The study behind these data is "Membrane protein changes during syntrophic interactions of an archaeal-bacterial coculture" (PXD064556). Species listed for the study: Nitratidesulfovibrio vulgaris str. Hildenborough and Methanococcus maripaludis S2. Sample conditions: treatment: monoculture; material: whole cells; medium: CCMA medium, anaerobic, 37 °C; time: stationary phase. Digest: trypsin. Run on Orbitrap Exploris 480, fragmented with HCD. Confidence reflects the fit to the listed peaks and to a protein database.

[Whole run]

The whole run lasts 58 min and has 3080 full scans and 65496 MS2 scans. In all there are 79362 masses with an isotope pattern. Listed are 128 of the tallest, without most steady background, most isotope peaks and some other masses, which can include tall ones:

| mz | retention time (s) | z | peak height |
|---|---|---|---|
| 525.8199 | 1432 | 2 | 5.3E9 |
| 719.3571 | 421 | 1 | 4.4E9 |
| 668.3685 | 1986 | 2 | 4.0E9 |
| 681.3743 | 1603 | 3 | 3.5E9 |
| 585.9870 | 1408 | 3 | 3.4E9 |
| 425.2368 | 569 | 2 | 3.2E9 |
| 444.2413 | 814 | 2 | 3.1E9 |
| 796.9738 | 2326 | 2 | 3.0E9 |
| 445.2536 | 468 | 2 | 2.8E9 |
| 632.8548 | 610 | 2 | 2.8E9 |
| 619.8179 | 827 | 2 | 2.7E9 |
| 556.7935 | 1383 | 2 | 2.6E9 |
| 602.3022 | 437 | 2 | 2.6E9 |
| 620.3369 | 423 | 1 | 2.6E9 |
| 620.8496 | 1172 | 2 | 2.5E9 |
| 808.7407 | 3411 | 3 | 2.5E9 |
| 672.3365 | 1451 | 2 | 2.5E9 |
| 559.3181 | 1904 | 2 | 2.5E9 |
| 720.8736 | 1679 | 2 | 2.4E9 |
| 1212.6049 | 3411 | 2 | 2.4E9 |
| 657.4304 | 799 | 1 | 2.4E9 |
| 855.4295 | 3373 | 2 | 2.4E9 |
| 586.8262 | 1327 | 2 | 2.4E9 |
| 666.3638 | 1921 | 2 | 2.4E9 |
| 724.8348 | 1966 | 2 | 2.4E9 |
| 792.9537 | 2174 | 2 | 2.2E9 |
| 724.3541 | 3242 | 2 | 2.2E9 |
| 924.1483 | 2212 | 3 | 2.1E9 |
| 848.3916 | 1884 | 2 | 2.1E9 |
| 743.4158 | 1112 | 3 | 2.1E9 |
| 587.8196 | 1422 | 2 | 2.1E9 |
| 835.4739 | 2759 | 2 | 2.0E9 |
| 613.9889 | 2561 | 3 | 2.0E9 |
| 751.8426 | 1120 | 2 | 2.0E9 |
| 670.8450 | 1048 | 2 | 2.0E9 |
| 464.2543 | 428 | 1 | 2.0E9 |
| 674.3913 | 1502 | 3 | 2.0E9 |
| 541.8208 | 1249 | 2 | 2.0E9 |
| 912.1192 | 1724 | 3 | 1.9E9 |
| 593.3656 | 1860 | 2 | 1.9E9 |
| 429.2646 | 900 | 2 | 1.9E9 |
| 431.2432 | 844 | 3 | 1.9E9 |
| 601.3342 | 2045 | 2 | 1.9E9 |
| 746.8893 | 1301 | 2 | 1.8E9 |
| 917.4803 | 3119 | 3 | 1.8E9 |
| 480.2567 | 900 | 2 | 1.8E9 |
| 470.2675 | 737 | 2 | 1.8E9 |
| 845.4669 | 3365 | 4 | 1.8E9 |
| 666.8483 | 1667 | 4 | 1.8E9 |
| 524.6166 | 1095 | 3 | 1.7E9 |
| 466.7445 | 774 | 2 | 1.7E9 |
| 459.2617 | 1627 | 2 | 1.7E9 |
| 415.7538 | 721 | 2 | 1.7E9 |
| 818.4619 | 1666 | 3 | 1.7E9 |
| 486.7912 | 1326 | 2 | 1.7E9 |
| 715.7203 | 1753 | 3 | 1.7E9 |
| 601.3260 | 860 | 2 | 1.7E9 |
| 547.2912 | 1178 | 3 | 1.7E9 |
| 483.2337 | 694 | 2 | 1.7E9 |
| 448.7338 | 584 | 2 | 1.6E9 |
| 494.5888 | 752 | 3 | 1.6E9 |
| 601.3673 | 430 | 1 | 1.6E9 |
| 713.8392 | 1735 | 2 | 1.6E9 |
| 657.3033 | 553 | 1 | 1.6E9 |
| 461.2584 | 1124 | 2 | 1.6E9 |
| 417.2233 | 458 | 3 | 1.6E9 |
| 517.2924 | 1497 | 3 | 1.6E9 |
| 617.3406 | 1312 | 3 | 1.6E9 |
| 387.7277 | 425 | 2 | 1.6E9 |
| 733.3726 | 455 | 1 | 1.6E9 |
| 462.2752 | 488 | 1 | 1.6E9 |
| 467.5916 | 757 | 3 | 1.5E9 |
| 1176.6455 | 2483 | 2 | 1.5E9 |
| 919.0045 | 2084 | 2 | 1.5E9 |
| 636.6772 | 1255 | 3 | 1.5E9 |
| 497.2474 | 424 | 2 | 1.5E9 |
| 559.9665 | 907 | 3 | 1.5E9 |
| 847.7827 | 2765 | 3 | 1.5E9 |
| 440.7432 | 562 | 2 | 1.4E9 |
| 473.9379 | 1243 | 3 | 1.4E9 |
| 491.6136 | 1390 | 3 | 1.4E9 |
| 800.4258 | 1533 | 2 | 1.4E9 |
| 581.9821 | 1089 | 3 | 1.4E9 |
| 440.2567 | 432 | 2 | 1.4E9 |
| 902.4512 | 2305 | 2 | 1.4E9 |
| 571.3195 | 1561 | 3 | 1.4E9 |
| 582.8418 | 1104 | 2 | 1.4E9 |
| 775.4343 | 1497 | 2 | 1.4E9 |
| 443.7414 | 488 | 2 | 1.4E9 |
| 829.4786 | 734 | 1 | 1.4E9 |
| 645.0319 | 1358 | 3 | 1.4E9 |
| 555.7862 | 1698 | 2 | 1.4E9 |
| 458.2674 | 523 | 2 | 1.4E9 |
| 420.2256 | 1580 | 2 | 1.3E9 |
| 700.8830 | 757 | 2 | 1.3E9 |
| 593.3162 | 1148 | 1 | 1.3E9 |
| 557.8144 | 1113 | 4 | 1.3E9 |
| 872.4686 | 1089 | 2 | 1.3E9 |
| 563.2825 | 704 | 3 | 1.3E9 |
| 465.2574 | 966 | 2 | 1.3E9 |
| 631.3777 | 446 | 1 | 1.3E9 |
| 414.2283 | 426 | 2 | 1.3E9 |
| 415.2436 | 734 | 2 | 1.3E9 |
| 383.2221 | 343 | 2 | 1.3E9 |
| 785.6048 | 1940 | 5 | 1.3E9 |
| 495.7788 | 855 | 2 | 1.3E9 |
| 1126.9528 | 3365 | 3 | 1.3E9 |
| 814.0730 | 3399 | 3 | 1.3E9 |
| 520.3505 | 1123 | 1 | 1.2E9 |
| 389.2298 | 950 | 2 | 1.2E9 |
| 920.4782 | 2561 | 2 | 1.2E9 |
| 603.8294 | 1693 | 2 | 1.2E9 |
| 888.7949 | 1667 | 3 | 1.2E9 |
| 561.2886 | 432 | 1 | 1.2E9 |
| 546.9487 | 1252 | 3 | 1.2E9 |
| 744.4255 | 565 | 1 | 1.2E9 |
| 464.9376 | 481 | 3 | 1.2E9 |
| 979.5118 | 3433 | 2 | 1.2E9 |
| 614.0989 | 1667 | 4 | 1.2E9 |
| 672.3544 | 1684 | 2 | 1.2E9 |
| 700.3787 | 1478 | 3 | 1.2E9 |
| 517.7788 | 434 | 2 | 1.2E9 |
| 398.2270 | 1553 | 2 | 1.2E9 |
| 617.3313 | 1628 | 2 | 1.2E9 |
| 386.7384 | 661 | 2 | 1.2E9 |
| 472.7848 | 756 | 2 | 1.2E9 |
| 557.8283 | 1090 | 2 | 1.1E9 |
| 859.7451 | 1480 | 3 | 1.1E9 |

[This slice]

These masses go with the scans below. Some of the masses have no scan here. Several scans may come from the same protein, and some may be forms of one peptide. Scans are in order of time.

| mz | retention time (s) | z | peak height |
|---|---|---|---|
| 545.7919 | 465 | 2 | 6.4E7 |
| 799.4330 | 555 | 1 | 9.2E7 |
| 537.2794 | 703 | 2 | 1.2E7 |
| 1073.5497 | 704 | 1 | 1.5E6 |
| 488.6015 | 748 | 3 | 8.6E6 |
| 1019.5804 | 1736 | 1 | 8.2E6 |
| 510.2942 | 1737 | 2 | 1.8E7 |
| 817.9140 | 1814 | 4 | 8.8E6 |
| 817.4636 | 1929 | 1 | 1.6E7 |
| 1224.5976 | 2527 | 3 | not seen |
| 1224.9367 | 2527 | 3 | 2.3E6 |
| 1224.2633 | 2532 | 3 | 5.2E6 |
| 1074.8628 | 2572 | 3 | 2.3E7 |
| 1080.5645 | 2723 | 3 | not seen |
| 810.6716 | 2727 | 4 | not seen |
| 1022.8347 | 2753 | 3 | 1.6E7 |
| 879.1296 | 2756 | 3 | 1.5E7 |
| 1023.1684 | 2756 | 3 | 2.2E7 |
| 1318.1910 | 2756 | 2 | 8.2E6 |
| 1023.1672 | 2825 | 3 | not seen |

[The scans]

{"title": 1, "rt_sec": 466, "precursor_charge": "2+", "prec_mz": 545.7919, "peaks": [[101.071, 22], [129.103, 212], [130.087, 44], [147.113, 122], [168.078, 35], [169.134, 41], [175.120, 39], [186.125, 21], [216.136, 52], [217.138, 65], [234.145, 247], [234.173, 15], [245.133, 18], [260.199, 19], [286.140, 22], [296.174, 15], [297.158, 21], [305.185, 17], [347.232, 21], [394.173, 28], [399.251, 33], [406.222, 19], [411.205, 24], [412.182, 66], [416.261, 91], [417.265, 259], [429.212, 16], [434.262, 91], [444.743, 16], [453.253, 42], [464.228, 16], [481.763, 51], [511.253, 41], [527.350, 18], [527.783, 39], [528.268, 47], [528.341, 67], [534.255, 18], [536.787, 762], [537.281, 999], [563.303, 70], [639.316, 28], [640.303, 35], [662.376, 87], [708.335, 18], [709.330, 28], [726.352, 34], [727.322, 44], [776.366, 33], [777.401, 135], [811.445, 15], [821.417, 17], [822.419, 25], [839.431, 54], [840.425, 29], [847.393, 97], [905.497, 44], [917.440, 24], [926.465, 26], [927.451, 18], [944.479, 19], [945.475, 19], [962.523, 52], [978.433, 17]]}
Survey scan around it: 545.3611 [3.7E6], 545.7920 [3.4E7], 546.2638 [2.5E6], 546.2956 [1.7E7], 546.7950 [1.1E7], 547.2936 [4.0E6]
Proposed sequence: QGKDVESISK
Probability correct: 99%
From: Adenylosuccinate synthetase (purA, Q6LXC0)
Annotated peaks: precursor-17^2+ 537.281 | precursor-18^2+ 536.787 | y_2 234.145 | y_1-18 129.103 | y_7 777.401 | y_1 147.113 | y_4 434.262 | y_6 662.376 | y_5 563.303 | b_4-17 412.182 | b_8-18 839.431 | y_9 962.523 | y_2-18 216.136 | y_9^2+ 481.763 | y_8 905.497 | b_7-17 727.322 | y_1-17 130.087 | y_8^2+ 453.253 | b_5-17 511.253 | b_6-17 640.303 | b_2-18 168.078 | b_7-18 726.352 | b_8-17 840.425 | b_6-18 639.316 | b_9-18 926.465 | b_4-18 411.205 | a_1 101.071 | int. GK 186.125 | b_3-17 297.158 | y_3 347.232 | b_9 isotope 945.475 | b_9 944.479 | b_9-17 927.451 | y_8-17^2+ 444.743 | b_9-17^2+ 464.228 | b_4 429.212 | b_3-18 296.174

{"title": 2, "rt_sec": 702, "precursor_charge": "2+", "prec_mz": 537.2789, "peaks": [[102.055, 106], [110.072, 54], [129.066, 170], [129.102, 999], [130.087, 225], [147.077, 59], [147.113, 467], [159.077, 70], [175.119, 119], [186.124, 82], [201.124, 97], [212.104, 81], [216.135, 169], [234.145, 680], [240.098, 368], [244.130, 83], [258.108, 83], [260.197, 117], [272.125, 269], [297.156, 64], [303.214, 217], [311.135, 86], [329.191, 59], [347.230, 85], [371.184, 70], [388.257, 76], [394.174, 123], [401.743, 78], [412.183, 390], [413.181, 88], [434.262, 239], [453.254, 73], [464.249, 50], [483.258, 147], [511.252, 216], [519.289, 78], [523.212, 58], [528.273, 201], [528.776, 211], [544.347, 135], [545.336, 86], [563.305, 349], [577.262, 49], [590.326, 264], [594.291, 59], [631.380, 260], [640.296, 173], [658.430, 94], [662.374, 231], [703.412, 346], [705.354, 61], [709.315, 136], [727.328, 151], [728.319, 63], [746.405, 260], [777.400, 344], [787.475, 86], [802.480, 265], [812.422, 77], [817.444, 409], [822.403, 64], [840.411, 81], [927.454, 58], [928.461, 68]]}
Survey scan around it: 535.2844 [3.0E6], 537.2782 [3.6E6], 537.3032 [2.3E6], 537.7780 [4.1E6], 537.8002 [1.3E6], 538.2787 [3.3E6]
Relative to scan 1, the neutral mass is about 17.03 Da lighter. Shared peaks include scan 1's y_1, y_2, y_3, y_4, y_5, y_6, y_7 and y_8^2+. Shifted by that mass: that scan's b_4 to 412.183.
Proposed sequence: [-17.0265]-QGKDVESISK
Probability correct: 99%
From: Adenylosuccinate synthetase (purA, Q6LXC0)
Annotated peaks: y_1-18 129.102 | y_2 234.145 | y_1 147.113 | b_4 412.183 | y_5 563.305 | y_7 777.400 | y_4 434.262 | y_6 662.374 | y_1-17 130.087 | b_5 511.252 | precursor-18^2+ isotope 528.776 | precursor-18^2+ 528.273 | b_6 640.296 | y_2-18 216.135 | b_7 727.328 | a_5 483.258 | b_7-18 709.315 | b_4-18 394.174 | imm E 102.055 | int. SI 201.124 | y_3 347.230 | int. KD 244.130 | int. GK 186.124 | b_8 840.411 | a_8 812.422 | y_8^2+ 453.254 | b_3 297.156 | b_8-18 822.403

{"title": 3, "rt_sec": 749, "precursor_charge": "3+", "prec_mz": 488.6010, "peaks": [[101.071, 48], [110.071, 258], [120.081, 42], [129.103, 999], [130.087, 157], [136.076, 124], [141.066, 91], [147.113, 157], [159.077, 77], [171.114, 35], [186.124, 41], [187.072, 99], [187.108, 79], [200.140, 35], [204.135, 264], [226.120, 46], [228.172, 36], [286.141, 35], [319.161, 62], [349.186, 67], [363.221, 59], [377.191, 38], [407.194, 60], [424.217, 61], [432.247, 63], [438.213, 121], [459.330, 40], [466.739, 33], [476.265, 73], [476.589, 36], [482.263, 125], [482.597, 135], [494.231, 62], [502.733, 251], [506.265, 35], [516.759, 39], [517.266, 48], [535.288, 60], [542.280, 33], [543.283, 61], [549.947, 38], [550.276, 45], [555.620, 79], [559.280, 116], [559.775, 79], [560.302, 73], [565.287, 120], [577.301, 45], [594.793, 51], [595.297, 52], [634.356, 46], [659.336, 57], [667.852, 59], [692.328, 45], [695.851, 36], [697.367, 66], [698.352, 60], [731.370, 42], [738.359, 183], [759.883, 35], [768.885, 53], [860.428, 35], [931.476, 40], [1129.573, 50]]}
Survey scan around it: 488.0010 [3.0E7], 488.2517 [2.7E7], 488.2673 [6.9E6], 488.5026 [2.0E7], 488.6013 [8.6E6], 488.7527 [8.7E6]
Proposed sequence: RVGYFDHELAKK selected as M+1
Probability correct: 99%
From: Adenylosuccinate synthetase (purA, Q6LXC0)
Annotated peaks: y_1-18 129.103 | imm H 110.071 | b_8^2+ 502.733 | b_6 738.359 | y_1-17 130.087 | y_1 147.113 | precursor-17^3+ 482.597 | precursor-18^3+ 482.263 | imm Y 136.076 | b_7^2+ 438.213 | b_9^2+ 559.280 | b_4 476.265 | y_6^2+ 363.221 | y_10-18^2+ 595.297 | b_10^2+ 594.793 | b_9-18^2+ 550.276 | b_2-17^2+ 120.081 | y_4 459.330

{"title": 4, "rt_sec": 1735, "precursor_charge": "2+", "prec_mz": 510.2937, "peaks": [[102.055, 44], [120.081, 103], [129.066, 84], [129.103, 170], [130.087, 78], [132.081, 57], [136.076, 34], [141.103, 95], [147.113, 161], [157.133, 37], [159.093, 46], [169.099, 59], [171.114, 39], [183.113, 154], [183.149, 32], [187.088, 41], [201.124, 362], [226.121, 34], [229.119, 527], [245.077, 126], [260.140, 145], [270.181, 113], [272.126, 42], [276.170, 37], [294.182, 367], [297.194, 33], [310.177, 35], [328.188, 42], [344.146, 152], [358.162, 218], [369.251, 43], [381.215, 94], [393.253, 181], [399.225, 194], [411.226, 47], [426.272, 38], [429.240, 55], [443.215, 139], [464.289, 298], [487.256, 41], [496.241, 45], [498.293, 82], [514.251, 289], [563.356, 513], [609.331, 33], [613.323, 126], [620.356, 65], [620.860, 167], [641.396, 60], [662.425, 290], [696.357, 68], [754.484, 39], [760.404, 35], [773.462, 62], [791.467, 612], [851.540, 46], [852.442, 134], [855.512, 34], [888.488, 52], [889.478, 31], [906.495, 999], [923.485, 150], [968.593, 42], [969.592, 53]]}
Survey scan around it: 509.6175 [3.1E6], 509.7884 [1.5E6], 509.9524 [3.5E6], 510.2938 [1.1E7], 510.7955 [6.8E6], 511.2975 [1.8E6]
Proposed sequence: IDEVVAVFK
Probability correct: 99%
From: Adenylosuccinate synthetase (purA, Q6LXC0)
Annotated peaks: y_8 906.495 | y_7 791.467 | b_2 229.119 | y_5 563.356 | y_2 294.182 | a_2 201.124 | y_4 464.289 | y_6 662.425 | b_3 358.162 | int. EVVA 399.225 | y_3 393.253 | y_1-18 129.103 | y_1 147.113 | int. DEV 344.146 | int. DEVV 443.215 | int. DE 245.077 | int. VVA 270.181 | imm F 120.081 | y_1-17 130.087 | y_7-18 773.462 | y_8-18 888.488 | imm E 102.055 | int. VVAV 369.251 | int. EVV 328.188 | int. VA 171.114 | y_2-18 276.170 | int. EVV-18 310.177 | b_6-18 609.331

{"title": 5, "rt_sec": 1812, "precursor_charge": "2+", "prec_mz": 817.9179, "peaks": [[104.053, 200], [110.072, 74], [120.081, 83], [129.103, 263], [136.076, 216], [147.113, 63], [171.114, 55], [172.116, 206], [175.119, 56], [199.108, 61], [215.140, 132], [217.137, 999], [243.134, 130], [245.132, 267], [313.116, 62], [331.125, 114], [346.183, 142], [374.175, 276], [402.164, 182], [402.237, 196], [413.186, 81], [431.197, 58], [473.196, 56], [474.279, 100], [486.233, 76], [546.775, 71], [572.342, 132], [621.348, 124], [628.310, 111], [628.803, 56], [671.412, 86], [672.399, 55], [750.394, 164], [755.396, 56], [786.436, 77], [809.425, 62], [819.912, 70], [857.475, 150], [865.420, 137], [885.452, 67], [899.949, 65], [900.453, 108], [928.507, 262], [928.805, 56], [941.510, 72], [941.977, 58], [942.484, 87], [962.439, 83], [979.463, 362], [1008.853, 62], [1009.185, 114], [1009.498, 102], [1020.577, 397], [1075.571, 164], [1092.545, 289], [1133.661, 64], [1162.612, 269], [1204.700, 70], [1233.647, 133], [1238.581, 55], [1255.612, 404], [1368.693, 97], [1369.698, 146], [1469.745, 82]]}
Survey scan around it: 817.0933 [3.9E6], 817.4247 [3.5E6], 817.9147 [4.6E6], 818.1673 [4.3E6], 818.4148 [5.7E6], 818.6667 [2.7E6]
Proposed sequence: DTNAASFAADVGIGPTK
Probability correct: 90%
From: Adenylosuccinate synthetase (purA, Q6LXC0)
Annotated peaks: y_12 1162.612 | y_1-18 129.103 | y_10 928.507 | y_4 402.237 | b_4 402.164 | y_11 1075.571 | y_9 857.475 | y_13 1233.647 | y_6 572.342 | b_3 331.125 | y_7 671.412 | imm F 120.081 | y_8 786.436 | y_1 147.113 | b_3-18 313.116 | b_5 473.196
Probable second peptide in the scan: MIEIVDARKEPSTPTMTIYLNDEFKGNR/4 at m/z 817.92, with y_1 175.119 | b_2 245.132 | y_3 346.183 | b_3 374.175 | y_4 474.279 | y_5 621.348 | y_6 750.394 | y_7 865.420 | y_8 979.463 | y_9 1092.545 | y_10 1255.612 | y_11 1368.693 | y_12 1469.745

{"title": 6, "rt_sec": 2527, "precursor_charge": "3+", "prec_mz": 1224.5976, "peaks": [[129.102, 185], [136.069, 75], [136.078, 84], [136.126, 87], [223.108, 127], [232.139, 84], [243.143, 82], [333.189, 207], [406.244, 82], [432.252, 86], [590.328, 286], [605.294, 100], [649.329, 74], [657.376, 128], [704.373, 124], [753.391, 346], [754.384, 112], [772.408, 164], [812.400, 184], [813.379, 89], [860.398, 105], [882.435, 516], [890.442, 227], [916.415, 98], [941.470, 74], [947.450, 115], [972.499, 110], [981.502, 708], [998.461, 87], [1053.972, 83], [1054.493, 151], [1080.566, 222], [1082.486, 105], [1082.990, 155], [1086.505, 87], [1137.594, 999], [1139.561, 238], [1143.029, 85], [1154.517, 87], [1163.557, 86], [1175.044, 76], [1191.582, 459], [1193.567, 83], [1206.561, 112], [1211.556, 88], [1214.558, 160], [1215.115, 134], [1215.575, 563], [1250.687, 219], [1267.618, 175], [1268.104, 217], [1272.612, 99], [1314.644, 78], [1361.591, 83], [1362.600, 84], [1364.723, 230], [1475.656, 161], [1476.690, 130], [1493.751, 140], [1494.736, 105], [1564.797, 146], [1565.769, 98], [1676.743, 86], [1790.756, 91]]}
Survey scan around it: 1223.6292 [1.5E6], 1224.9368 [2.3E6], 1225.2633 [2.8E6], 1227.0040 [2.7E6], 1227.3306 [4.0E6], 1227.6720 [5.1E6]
Proposed sequence: SYPTRVGEGPFPTEMSLQEAEDLGVVEYGTVTGR
Probability correct: 65%
Close rivals: SYPTRVGEGPFPTEMSLQEAENLGVVEYGTVTGR selected as M+1 [35%]
More than one sequence is compatible with the scan.
From: Adenylosuccinate synthetase (purA, Q6LXC0) (or a close relative), if the peptide is right
Annotated peaks for the first candidate: y_11 1137.594 | y_9 981.502 | y_8 882.435 | b_11 1191.582 | y_7 753.391 | y_6 590.328 | b_8 890.442 | y_10 1080.566 | y_12 1250.687 | b_23^2+ 1268.104 | y_3 333.189 | a_2 223.108 | b_6 704.373 | b_9 947.450 | b_16-17^2+ 860.398 | y_14 1494.736 | b_5 605.294 | y_15 1565.769 | b_22^2+ 1211.556 | y_4 432.252 | imm Y 136.078 | y_2 232.139 | y_24^2+ 1314.644

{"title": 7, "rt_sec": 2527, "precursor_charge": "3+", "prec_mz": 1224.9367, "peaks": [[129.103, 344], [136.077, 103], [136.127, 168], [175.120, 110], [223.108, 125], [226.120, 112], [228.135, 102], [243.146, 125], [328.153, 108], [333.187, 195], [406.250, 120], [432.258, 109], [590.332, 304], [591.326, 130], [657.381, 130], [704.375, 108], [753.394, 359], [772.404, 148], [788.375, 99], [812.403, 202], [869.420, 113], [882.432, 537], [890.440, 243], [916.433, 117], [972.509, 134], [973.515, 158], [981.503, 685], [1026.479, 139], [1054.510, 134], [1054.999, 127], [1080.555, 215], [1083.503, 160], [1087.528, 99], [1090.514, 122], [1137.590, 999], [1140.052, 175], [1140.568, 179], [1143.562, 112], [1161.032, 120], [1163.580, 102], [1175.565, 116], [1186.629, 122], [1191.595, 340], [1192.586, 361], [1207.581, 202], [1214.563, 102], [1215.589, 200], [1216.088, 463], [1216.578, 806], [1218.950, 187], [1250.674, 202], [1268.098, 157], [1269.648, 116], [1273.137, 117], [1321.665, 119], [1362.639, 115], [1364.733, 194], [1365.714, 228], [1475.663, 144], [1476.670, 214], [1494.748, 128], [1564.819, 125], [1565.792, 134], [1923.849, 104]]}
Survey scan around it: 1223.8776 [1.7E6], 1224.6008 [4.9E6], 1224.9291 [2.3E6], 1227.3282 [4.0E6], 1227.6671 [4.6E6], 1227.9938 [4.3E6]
Proposed sequence: SYPTRVGEGPFPTEMSLQEAEDLGVVEYGTVTGR selected as M+1
Probability correct: 98%
From: Adenylosuccinate synthetase (purA, Q6LXC0) (or a close relative)
Annotated peaks: y_11 1137.590 | y_9 981.503 | y_8 882.432 | y_22^2+ 1192.586 | y_7 753.394 | b_11 1191.595 | y_6 590.332 | b_8 890.440 | y_13 1365.714 | y_10 1080.555 | y_12 1250.674 | y_3 333.187 | b_23^2+ 1268.098 | y_15 1565.792 | y_14 1494.748 | a_2 223.108 | b_17-18^2+ 916.433 | y_1 175.120 | y_4 432.258 | b_6 704.375 | int. PTE 328.153 | imm Y 136.077

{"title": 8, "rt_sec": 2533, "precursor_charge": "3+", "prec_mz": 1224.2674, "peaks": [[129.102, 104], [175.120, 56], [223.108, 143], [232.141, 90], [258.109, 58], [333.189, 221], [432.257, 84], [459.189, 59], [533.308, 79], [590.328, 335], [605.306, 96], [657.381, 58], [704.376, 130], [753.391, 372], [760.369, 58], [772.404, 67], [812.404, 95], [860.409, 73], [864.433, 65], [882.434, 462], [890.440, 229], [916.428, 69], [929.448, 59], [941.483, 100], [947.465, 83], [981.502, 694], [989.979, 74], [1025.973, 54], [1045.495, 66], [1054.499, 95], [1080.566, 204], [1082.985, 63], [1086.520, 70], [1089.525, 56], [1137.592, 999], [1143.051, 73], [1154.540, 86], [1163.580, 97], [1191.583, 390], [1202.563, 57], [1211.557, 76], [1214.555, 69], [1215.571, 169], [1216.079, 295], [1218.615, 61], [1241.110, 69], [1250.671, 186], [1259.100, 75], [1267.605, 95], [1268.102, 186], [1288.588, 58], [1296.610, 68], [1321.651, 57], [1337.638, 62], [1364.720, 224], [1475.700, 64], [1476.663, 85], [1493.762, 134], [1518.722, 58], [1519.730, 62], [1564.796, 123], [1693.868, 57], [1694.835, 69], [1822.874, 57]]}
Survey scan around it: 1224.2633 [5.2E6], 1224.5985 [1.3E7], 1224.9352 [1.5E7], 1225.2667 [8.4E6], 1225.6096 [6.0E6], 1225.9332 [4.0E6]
Proposed sequence: SYPTRVGEGPFPTEMSLQEAENLGVVEYGTVTGR
Probability correct: 99%
From: Adenylosuccinate synthetase (purA, Q6LXC0)
Annotated peaks: y_11 1137.592 | y_9 981.502 | y_8 882.434 | b_11 1191.583 | y_7 753.391 | y_6 590.328 | b_8 890.440 | y_13 1364.720 | y_3 333.189 | y_10 1080.566 | b_23^2+ isotope 1268.102 | y_12 1250.671 | a_2 223.108 | y_14 1493.762 | b_6 704.376 | y_15 1564.796 | a_11 1163.580 | b_5 605.306 | b_23^2+ 1267.605 | y_2 232.141 | y_4 432.257 | b_9 947.465 | y_5 533.308 | b_23-17^2+ 1259.100 | b_19-17^2+ 1045.495 | y_8-18 864.433 | y_28-17^2+ 1475.700 | b_14 isotope 1519.730 | int. PTEM 459.189 | b_9-18 929.448 | b_14 1518.722 | int. QE 258.109 | y_1 175.120 | b_20^2+ 1089.525

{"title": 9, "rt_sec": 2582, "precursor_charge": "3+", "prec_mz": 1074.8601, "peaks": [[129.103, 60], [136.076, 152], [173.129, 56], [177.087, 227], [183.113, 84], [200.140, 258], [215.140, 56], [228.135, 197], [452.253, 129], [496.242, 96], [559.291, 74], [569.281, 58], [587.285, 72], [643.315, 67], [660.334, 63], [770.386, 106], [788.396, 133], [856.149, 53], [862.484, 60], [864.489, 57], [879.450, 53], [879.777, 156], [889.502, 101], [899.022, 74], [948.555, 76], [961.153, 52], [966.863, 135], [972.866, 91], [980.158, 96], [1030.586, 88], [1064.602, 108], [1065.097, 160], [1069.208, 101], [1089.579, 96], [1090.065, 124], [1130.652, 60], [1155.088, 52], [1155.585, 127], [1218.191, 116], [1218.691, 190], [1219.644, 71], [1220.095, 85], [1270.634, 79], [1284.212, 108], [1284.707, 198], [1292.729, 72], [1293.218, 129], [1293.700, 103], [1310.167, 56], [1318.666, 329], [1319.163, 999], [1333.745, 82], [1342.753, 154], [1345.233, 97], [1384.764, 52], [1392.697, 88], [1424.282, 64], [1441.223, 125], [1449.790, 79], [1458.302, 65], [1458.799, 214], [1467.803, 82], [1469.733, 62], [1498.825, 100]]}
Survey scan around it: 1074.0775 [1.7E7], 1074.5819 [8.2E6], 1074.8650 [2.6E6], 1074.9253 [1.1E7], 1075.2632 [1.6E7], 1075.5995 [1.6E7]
Proposed sequence: VGEGPFPTEMSLQEAENLGVVEYGTVTGRR
Probability correct: 60%
From: Adenylosuccinate synthetase (purA, Q6LXC0), if the peptide is right
Annotated peaks: y_24^2+ isotope 1319.163 | y_24^2+ 1318.666 | imm Y 136.076 | y_21^2+ isotope 1155.585 | y_12 1293.700 | precursor-17^3+ 1069.208 | y_20^2+ 1089.579 | a_6 559.291 | b_6 587.285 | y_11-17 1219.644 | a_2 129.103 | b_6-18 569.281 | y_24-17^2+ 1310.167 | y_21^2+ 1155.088

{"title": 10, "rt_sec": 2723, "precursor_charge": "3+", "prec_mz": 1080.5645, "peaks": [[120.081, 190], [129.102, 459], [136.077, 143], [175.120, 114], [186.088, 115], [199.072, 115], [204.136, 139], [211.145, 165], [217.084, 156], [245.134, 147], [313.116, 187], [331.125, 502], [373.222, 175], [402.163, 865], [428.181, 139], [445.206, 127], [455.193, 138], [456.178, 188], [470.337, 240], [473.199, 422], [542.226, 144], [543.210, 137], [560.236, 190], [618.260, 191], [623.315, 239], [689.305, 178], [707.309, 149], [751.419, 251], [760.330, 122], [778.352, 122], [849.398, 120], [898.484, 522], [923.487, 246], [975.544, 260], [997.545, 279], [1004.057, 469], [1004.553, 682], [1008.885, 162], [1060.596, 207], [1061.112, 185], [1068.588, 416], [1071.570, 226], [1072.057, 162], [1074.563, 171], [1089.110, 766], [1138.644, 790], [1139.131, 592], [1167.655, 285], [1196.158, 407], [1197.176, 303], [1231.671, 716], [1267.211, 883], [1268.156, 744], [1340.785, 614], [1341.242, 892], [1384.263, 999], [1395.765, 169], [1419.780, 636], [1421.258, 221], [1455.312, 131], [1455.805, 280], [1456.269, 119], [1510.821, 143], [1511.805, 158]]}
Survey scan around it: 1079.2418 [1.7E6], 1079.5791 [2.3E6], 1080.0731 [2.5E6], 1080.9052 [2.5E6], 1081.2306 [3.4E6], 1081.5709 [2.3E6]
Against scan 5, this peptide measures about 1604.85 Da heavier. Shared peaks include that scan's b_3, b_4 and b_5.
Proposed sequence: DTNAASFAADVGIGPTKIDEVVAVFKSYPTR
Probability correct: 99%
From: Adenylosuccinate synthetase (purA, Q6LXC0)
Annotated peaks: y_26^2+ 1384.263 | y_24^2+ 1267.211 | b_4 402.163 | y_21^2+ 1138.644 | y_20^2+ 1089.110 | y_23^2+ 1231.671 | y_18^2+ isotope 1004.553 | y_27^2+ 1419.780 | y_7 898.484 | b_3 331.125 | y_18^2+ 1004.057 | b_5 473.199 | y_9 1068.588 | y_22^2+ 1196.158 | y_10 1167.655 | y_28^2+ isotope 1455.805 | y_8 997.545 | y_17^2+ 975.544 | y_6 751.419 | y_5 623.315 | y_19^2+ 1060.596 | b_6 560.236 | imm F 120.081 | b_5-17 456.178 | b_3-18 313.116 | b_7-18 689.305 | y_3 373.222 | precursor-18^3+ 1074.563 | y_12 1395.765 | b_2 217.084 | b_7 707.309 | b_6-18 542.226 | y_13 1510.821 | imm Y 136.077 | b_5-18 455.193 | b_6-17 543.210 | y_28^2+ 1455.312 | a_5 445.206 | b_8-18 760.330 | b_8 778.352 | b_2-18 199.072 | int. NA 186.088 | y_1 175.120

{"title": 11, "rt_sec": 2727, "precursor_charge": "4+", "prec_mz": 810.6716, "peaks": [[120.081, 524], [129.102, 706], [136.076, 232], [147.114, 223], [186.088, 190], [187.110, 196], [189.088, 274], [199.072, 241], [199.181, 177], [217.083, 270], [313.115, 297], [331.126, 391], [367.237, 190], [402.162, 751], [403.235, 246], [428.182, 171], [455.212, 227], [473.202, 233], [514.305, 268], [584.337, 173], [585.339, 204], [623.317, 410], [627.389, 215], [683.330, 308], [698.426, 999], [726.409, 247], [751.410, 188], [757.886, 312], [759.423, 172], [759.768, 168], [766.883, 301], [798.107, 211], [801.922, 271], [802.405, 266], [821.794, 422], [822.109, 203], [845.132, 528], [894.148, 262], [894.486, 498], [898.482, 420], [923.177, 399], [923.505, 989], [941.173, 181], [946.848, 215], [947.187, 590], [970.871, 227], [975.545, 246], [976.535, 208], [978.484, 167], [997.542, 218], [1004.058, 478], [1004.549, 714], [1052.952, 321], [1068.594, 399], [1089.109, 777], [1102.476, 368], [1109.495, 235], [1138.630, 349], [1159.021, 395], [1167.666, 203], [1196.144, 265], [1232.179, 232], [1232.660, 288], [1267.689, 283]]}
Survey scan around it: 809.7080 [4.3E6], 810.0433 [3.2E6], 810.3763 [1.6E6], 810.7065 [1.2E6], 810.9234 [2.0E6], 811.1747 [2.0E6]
The same neutral mass as scan 10, in a different charge state and at about the same time. The peaks in common include scan 10's y_8, y_9, y_10, y_17^2+, y_18^2+, y_20^2+, y_21^2+ and y_22^2+.
Proposed sequence: DTNAASFAADVGIGPTKIDEVVAVFKSYPTR
Probability correct: 99%
From: Adenylosuccinate synthetase (purA, Q6LXC0)
Annotated peaks: y_26^3+ isotope 923.505 | y_20^2+ 1089.109 | b_4 402.162 | y_27^3+ isotope 947.187 | y_24^3+ 845.132 | imm F 120.081 | y_25^3+ isotope 894.486 | y_18^2+ 1004.058 | y_7 898.482 | y_5 623.317 | y_26^3+ 923.177 | y_9 1068.594 | b_3 331.126 | b_12-18 1102.476 | y_21^2+ 1138.630 | b_3-18 313.115 | a_2 189.088 | b_2 217.083 | y_22^2+ 1196.144 | y_25^3+ 894.148 | y_20^3+ 726.409 | y_17^2+ 975.545 | b_2-18 199.072 | b_5 473.202 | imm Y 136.076 | y_8 997.542 | y_27^3+ 946.848 | y_10 1167.666 | y_3^2+ 187.110 | int. NA 186.088 | y_6 751.410 | y_10^2+ 584.337 | y_21^3+ 759.423 | b_20-18^2+ 978.484

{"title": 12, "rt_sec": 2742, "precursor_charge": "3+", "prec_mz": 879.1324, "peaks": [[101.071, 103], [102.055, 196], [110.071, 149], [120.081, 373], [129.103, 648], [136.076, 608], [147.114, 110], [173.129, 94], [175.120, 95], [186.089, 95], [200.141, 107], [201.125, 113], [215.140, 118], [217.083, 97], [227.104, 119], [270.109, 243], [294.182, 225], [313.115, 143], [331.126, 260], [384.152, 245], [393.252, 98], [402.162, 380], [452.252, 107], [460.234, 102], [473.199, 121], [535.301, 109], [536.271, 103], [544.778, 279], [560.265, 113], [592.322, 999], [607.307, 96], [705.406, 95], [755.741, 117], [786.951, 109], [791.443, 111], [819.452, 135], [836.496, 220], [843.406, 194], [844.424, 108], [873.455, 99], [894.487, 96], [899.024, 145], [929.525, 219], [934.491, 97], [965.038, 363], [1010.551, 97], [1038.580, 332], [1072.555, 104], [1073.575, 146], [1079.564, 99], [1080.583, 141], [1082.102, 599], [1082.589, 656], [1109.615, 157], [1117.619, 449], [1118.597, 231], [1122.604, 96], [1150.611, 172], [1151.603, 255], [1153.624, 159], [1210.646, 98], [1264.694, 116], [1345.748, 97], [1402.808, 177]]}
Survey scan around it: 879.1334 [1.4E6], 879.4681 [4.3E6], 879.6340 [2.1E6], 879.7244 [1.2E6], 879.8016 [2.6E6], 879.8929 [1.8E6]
Against scan 11, the neutral mass is about 604.28 Da lighter. The peaks in common include scan 11's b_2, b_3, b_4 and b_5. Moved by the same mass, divided by the ion's charge: that scan's y_8 to 393.252 (y_3 here), y_20^2+ to 786.951 (y_15^2+ here), y_21^2+ to 836.496 (y_16^2+ here).
Proposed sequence: DTNAASFAADVGIGPTKIDEVVAVFK
Probability correct: 99%
From: Adenylosuccinate synthetase (purA, Q6LXC0)
Annotated peaks: y_1-18 129.103 | y_21^2+ 1082.102 | y_22^2+ 1117.619 | b_4 402.162 | imm F 120.081 | y_19^2+ 965.038 | y_20^2+ 1038.580 | b_3 331.126 | b_4-18 384.152 | y_2 294.182 | y_16^2+ 836.496 | y_18^2+ 929.525 | imm E 102.055 | y_13 1402.808 | y_21-17^2+ 1073.575 | b_3-18 313.115 | b_5 473.199 | y_1 147.114 | y_15^2+ 786.951 | precursor-17^3+ 873.455 | y_3 393.252 | y_12 1345.748 | b_2 217.083

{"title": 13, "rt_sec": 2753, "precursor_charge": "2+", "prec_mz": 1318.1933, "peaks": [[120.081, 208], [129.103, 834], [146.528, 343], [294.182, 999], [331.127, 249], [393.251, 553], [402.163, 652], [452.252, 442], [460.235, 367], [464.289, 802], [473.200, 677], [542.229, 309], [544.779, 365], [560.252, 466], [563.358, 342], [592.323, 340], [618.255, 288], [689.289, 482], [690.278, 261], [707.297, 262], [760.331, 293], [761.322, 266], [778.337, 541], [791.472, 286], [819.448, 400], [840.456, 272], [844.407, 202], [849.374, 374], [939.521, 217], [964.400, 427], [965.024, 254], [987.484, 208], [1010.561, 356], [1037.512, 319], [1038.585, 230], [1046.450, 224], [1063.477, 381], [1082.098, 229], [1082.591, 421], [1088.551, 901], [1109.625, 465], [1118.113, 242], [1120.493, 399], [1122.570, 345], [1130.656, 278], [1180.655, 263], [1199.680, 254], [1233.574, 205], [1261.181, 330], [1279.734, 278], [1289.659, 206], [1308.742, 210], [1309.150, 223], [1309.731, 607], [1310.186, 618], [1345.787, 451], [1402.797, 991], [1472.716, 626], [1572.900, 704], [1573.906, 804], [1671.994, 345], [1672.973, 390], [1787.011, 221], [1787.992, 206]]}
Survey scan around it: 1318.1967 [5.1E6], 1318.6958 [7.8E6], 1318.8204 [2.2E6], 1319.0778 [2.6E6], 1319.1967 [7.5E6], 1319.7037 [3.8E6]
Same neutral mass as scan 12, at another charge and at about the same time. The peaks in common include that scan's b_4, b_5, y_2, y_3, y_13, y_19^2+, y_20^2+ and y_21^2+.
Proposed sequence: DTNAASFAADVGIGPTKIDEVVAVFK
Probability correct: 99%
From: Adenylosuccinate synthetase (purA, Q6LXC0)
Annotated peaks: y_2 294.182 | y_13 1402.797 | y_1-18 129.103 | y_15 isotope 1573.906 | y_4 464.289 | y_15 1572.900 | b_5 473.200 | b_4 402.163 | y_3 393.251 | b_8 778.337 | b_7-18 689.289 | y_12 1345.787 | b_10 964.400 | y_21^2+ isotope 1082.591 | b_12 1120.493 | b_11 1063.477 | b_9 849.374 | y_16 1671.994 | y_5 563.358 | b_6-18 542.229 | b_8-18 760.331 | y_7 791.472 | y_10-17 1130.656 | b_8-17 761.322 | b_7 707.297 | b_7-17 690.278 | y_19^2+ 965.024 | b_3 331.127 | y_20^2+ 1038.585 | y_21^2+ 1082.098 | b_11-17 1046.450 | y_17 1787.011 | b_20^2+ 987.484 | imm F 120.081 | b_13 1233.574

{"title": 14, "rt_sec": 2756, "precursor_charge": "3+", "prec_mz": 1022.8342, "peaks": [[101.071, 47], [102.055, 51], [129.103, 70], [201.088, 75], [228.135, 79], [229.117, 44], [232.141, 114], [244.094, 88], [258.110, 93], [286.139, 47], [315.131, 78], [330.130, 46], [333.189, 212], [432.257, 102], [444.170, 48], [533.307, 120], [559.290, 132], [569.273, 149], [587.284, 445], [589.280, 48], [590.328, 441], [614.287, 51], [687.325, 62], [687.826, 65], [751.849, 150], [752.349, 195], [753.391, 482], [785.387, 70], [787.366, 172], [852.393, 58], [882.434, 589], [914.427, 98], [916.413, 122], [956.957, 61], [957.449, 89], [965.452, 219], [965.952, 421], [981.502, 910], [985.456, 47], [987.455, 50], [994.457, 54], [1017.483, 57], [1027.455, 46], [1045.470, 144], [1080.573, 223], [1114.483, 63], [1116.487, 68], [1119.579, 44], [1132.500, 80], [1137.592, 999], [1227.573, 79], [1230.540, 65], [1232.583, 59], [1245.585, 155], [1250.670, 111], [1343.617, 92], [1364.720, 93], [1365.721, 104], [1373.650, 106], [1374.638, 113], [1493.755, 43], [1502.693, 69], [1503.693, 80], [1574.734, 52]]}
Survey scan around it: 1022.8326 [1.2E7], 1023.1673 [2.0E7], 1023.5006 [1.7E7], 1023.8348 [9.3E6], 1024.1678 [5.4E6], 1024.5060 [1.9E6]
Against scan 8, this peptide measures about 604.30 Da lighter. Shared peaks include scan 8's y_7, y_8, y_9, y_10, y_11, y_12, y_13 and y_14. Shifted by that mass: scan 8's b_8 to 286.139 (b_3 here), b_11 to 587.284 (b_6 here), b_14 to 914.427 (b_9 here).
Proposed sequence: VGEGPFPTEMSLQEAENLGVVEYGTVTGR
Probability correct: 99%
From: Adenylosuccinate synthetase (purA, Q6LXC0)
Annotated peaks: y_11 1137.592 | y_9 981.502 | y_8 882.434 | y_7 753.391 | b_6 587.284 | y_6 590.328 | y_10 1080.573 | y_3 333.189 | b_12 1245.585 | b_6-18 569.273 | b_10 1045.470 | a_6 559.290 | y_5 533.307 | y_2 232.141 | y_12 1250.670 | b_13 1373.650 | y_13 isotope 1365.721 | y_4 432.257 | b_9 914.427 | int. QE 258.110 | y_13 1364.720 | int. EN 244.094 | b_11 1132.500 | b_14 isotope 1503.693 | int. NL 228.135 | b_12-18 1227.573 | int. AEN 315.131 | int. EA 201.088 | b_8 785.387 | a_2 129.103 | b_14 1502.693 | b_11-18 1114.483 | imm E 102.055 | imm Q 101.071 | b_3 286.139 | b_10-18 1027.455 | int. EAE 330.130 | y_11-18 1119.579 | int. VE 229.117 | y_14 1493.755

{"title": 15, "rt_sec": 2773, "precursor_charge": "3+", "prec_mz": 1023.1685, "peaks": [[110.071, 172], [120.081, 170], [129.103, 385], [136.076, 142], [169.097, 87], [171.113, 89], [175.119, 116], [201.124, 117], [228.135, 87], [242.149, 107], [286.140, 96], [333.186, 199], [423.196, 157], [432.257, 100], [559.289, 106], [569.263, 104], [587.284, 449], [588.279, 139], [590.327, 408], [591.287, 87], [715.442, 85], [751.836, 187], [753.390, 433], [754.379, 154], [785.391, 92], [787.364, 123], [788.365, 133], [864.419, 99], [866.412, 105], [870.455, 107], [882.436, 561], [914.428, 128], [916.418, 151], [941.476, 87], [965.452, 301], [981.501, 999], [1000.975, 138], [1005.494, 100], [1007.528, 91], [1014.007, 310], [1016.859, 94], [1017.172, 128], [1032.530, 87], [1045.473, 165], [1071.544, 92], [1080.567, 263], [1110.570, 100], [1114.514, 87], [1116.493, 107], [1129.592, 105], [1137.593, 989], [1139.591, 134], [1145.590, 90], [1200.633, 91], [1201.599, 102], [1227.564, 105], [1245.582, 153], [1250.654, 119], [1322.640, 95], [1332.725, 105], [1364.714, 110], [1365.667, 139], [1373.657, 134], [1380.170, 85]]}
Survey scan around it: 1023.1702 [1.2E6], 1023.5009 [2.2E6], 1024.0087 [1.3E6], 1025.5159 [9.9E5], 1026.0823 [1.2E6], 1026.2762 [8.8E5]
Proposed sequence: VGEGPFPTEMSLQEAENLGVVEYGTVTGR selected as M+1
Probability correct: 90%
From: Adenylosuccinate synthetase (purA, Q6LXC0)
Annotated peaks: y_9 981.501 | y_11 1137.593 | y_8 882.436 | b_6 587.284 | y_7 753.390 | y_6 590.327 | a_2 129.103 | y_10 1080.567 | y_3 333.186 | imm F 120.081 | b_10 1045.473 | b_12 1245.582 | imm Y 136.076 | b_13 1373.657 | precursor-17^3+ 1017.172 | b_9 914.428 | int. SL 201.124 | y_1 175.119 | y_13 1364.714 | int. LQ 242.149 | a_6 559.289 | b_12-18 1227.564 | b_6-18 569.263 | y_4 432.257 | y_8-18 864.419 | b_3 286.140 | b_8 785.391 | int. LG 171.113 | int. NL 228.135

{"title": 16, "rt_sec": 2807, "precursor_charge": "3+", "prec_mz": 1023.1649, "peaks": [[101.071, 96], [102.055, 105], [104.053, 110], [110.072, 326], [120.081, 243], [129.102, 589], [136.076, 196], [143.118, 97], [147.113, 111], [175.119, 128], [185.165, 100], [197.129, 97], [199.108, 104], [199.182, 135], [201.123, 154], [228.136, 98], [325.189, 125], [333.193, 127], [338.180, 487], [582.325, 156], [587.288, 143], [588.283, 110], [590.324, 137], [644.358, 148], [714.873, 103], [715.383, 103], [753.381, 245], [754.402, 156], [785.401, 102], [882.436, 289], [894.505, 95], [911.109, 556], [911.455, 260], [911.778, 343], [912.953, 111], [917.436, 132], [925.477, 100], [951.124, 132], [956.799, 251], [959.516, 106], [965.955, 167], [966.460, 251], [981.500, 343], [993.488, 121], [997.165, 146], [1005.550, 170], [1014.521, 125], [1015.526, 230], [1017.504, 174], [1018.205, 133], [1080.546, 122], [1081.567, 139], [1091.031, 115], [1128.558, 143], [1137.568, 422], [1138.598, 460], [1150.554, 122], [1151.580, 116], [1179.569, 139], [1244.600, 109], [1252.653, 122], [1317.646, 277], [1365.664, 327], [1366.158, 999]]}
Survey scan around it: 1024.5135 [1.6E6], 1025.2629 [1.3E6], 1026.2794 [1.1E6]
Proposed sequence: VGEGPFPTEMSLQEAEDLGVVEYGTVTGR
Probability correct: 75%
Close rivals: VGEGPFPTEMSLQEAENLGVVEYGTVTGR selected as M+1 [10%]
More than one sequence is compatible with the scan.
From: Adenylosuccinate synthetase (purA, Q6LXC0) (or a close relative), if the peptide is right
Annotated peaks for the first candidate: a_2 129.102 | y_11 1137.568 | y_9 981.500 | y_8 882.436 | y_7 753.381 | imm F 120.081 | imm Y 136.076 | b_6 587.288 | y_6 590.324 | y_1 175.119 | y_3 333.193 | imm M 104.053 | imm E 102.055 | imm Q 101.071

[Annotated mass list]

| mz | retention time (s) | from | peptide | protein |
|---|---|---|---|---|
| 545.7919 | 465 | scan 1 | QGKDVESISK | purA |
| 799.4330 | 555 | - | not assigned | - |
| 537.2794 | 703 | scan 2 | [-17.0265]-QGKDVESISK | purA |
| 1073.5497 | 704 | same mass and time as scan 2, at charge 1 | [-17.0265]-QGKDVESISK | purA |
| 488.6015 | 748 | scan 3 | RVGYFDHELAKK selected as M+1 | purA |
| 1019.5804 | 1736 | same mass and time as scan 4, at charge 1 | IDEVVAVFK | purA |
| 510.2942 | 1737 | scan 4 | IDEVVAVFK | purA |
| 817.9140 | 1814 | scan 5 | DTNAASFAADVGIGPTK | purA |
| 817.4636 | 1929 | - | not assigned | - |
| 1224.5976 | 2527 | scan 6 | SYPTRVGEGPFPTEMSLQEAEDLGVVEYGTVTGR (uncertain) | purA (or a close relative), if the peptide is right |
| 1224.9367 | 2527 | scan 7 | SYPTRVGEGPFPTEMSLQEAEDLGVVEYGTVTGR selected as M+1 | purA (or a close relative) |
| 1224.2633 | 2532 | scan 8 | SYPTRVGEGPFPTEMSLQEAENLGVVEYGTVTGR | purA |
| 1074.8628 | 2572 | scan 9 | VGEGPFPTEMSLQEAENLGVVEYGTVTGRR (uncertain) | purA, if the peptide is right |
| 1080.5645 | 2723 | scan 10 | DTNAASFAADVGIGPTKIDEVVAVFKSYPTR | purA |
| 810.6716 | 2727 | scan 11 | DTNAASFAADVGIGPTKIDEVVAVFKSYPTR | purA |
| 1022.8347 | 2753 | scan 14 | VGEGPFPTEMSLQEAENLGVVEYGTVTGR | purA |
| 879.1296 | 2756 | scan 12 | DTNAASFAADVGIGPTKIDEVVAVFK | purA |
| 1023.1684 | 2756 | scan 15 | VGEGPFPTEMSLQEAENLGVVEYGTVTGR selected as M+1 | purA |
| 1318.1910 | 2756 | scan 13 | DTNAASFAADVGIGPTKIDEVVAVFK | purA |
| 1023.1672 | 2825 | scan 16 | VGEGPFPTEMSLQEAEDLGVVEYGTVTGR (uncertain) | purA (or a close relative), if the peptide is right |

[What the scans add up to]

- Scans 1, 2, 3, 4, 5, 7, 8, 10, 11, 12, 13, 14 and 15: 9 peptides of Adenylosuccinate synthetase (purA, Q6LXC0). These scans cover residues 145-154, 197-256 and 259-270 of its 338 residues. 1 of the peptides could also come from a close relative. Scans 6, 9 and 16 may belong here too.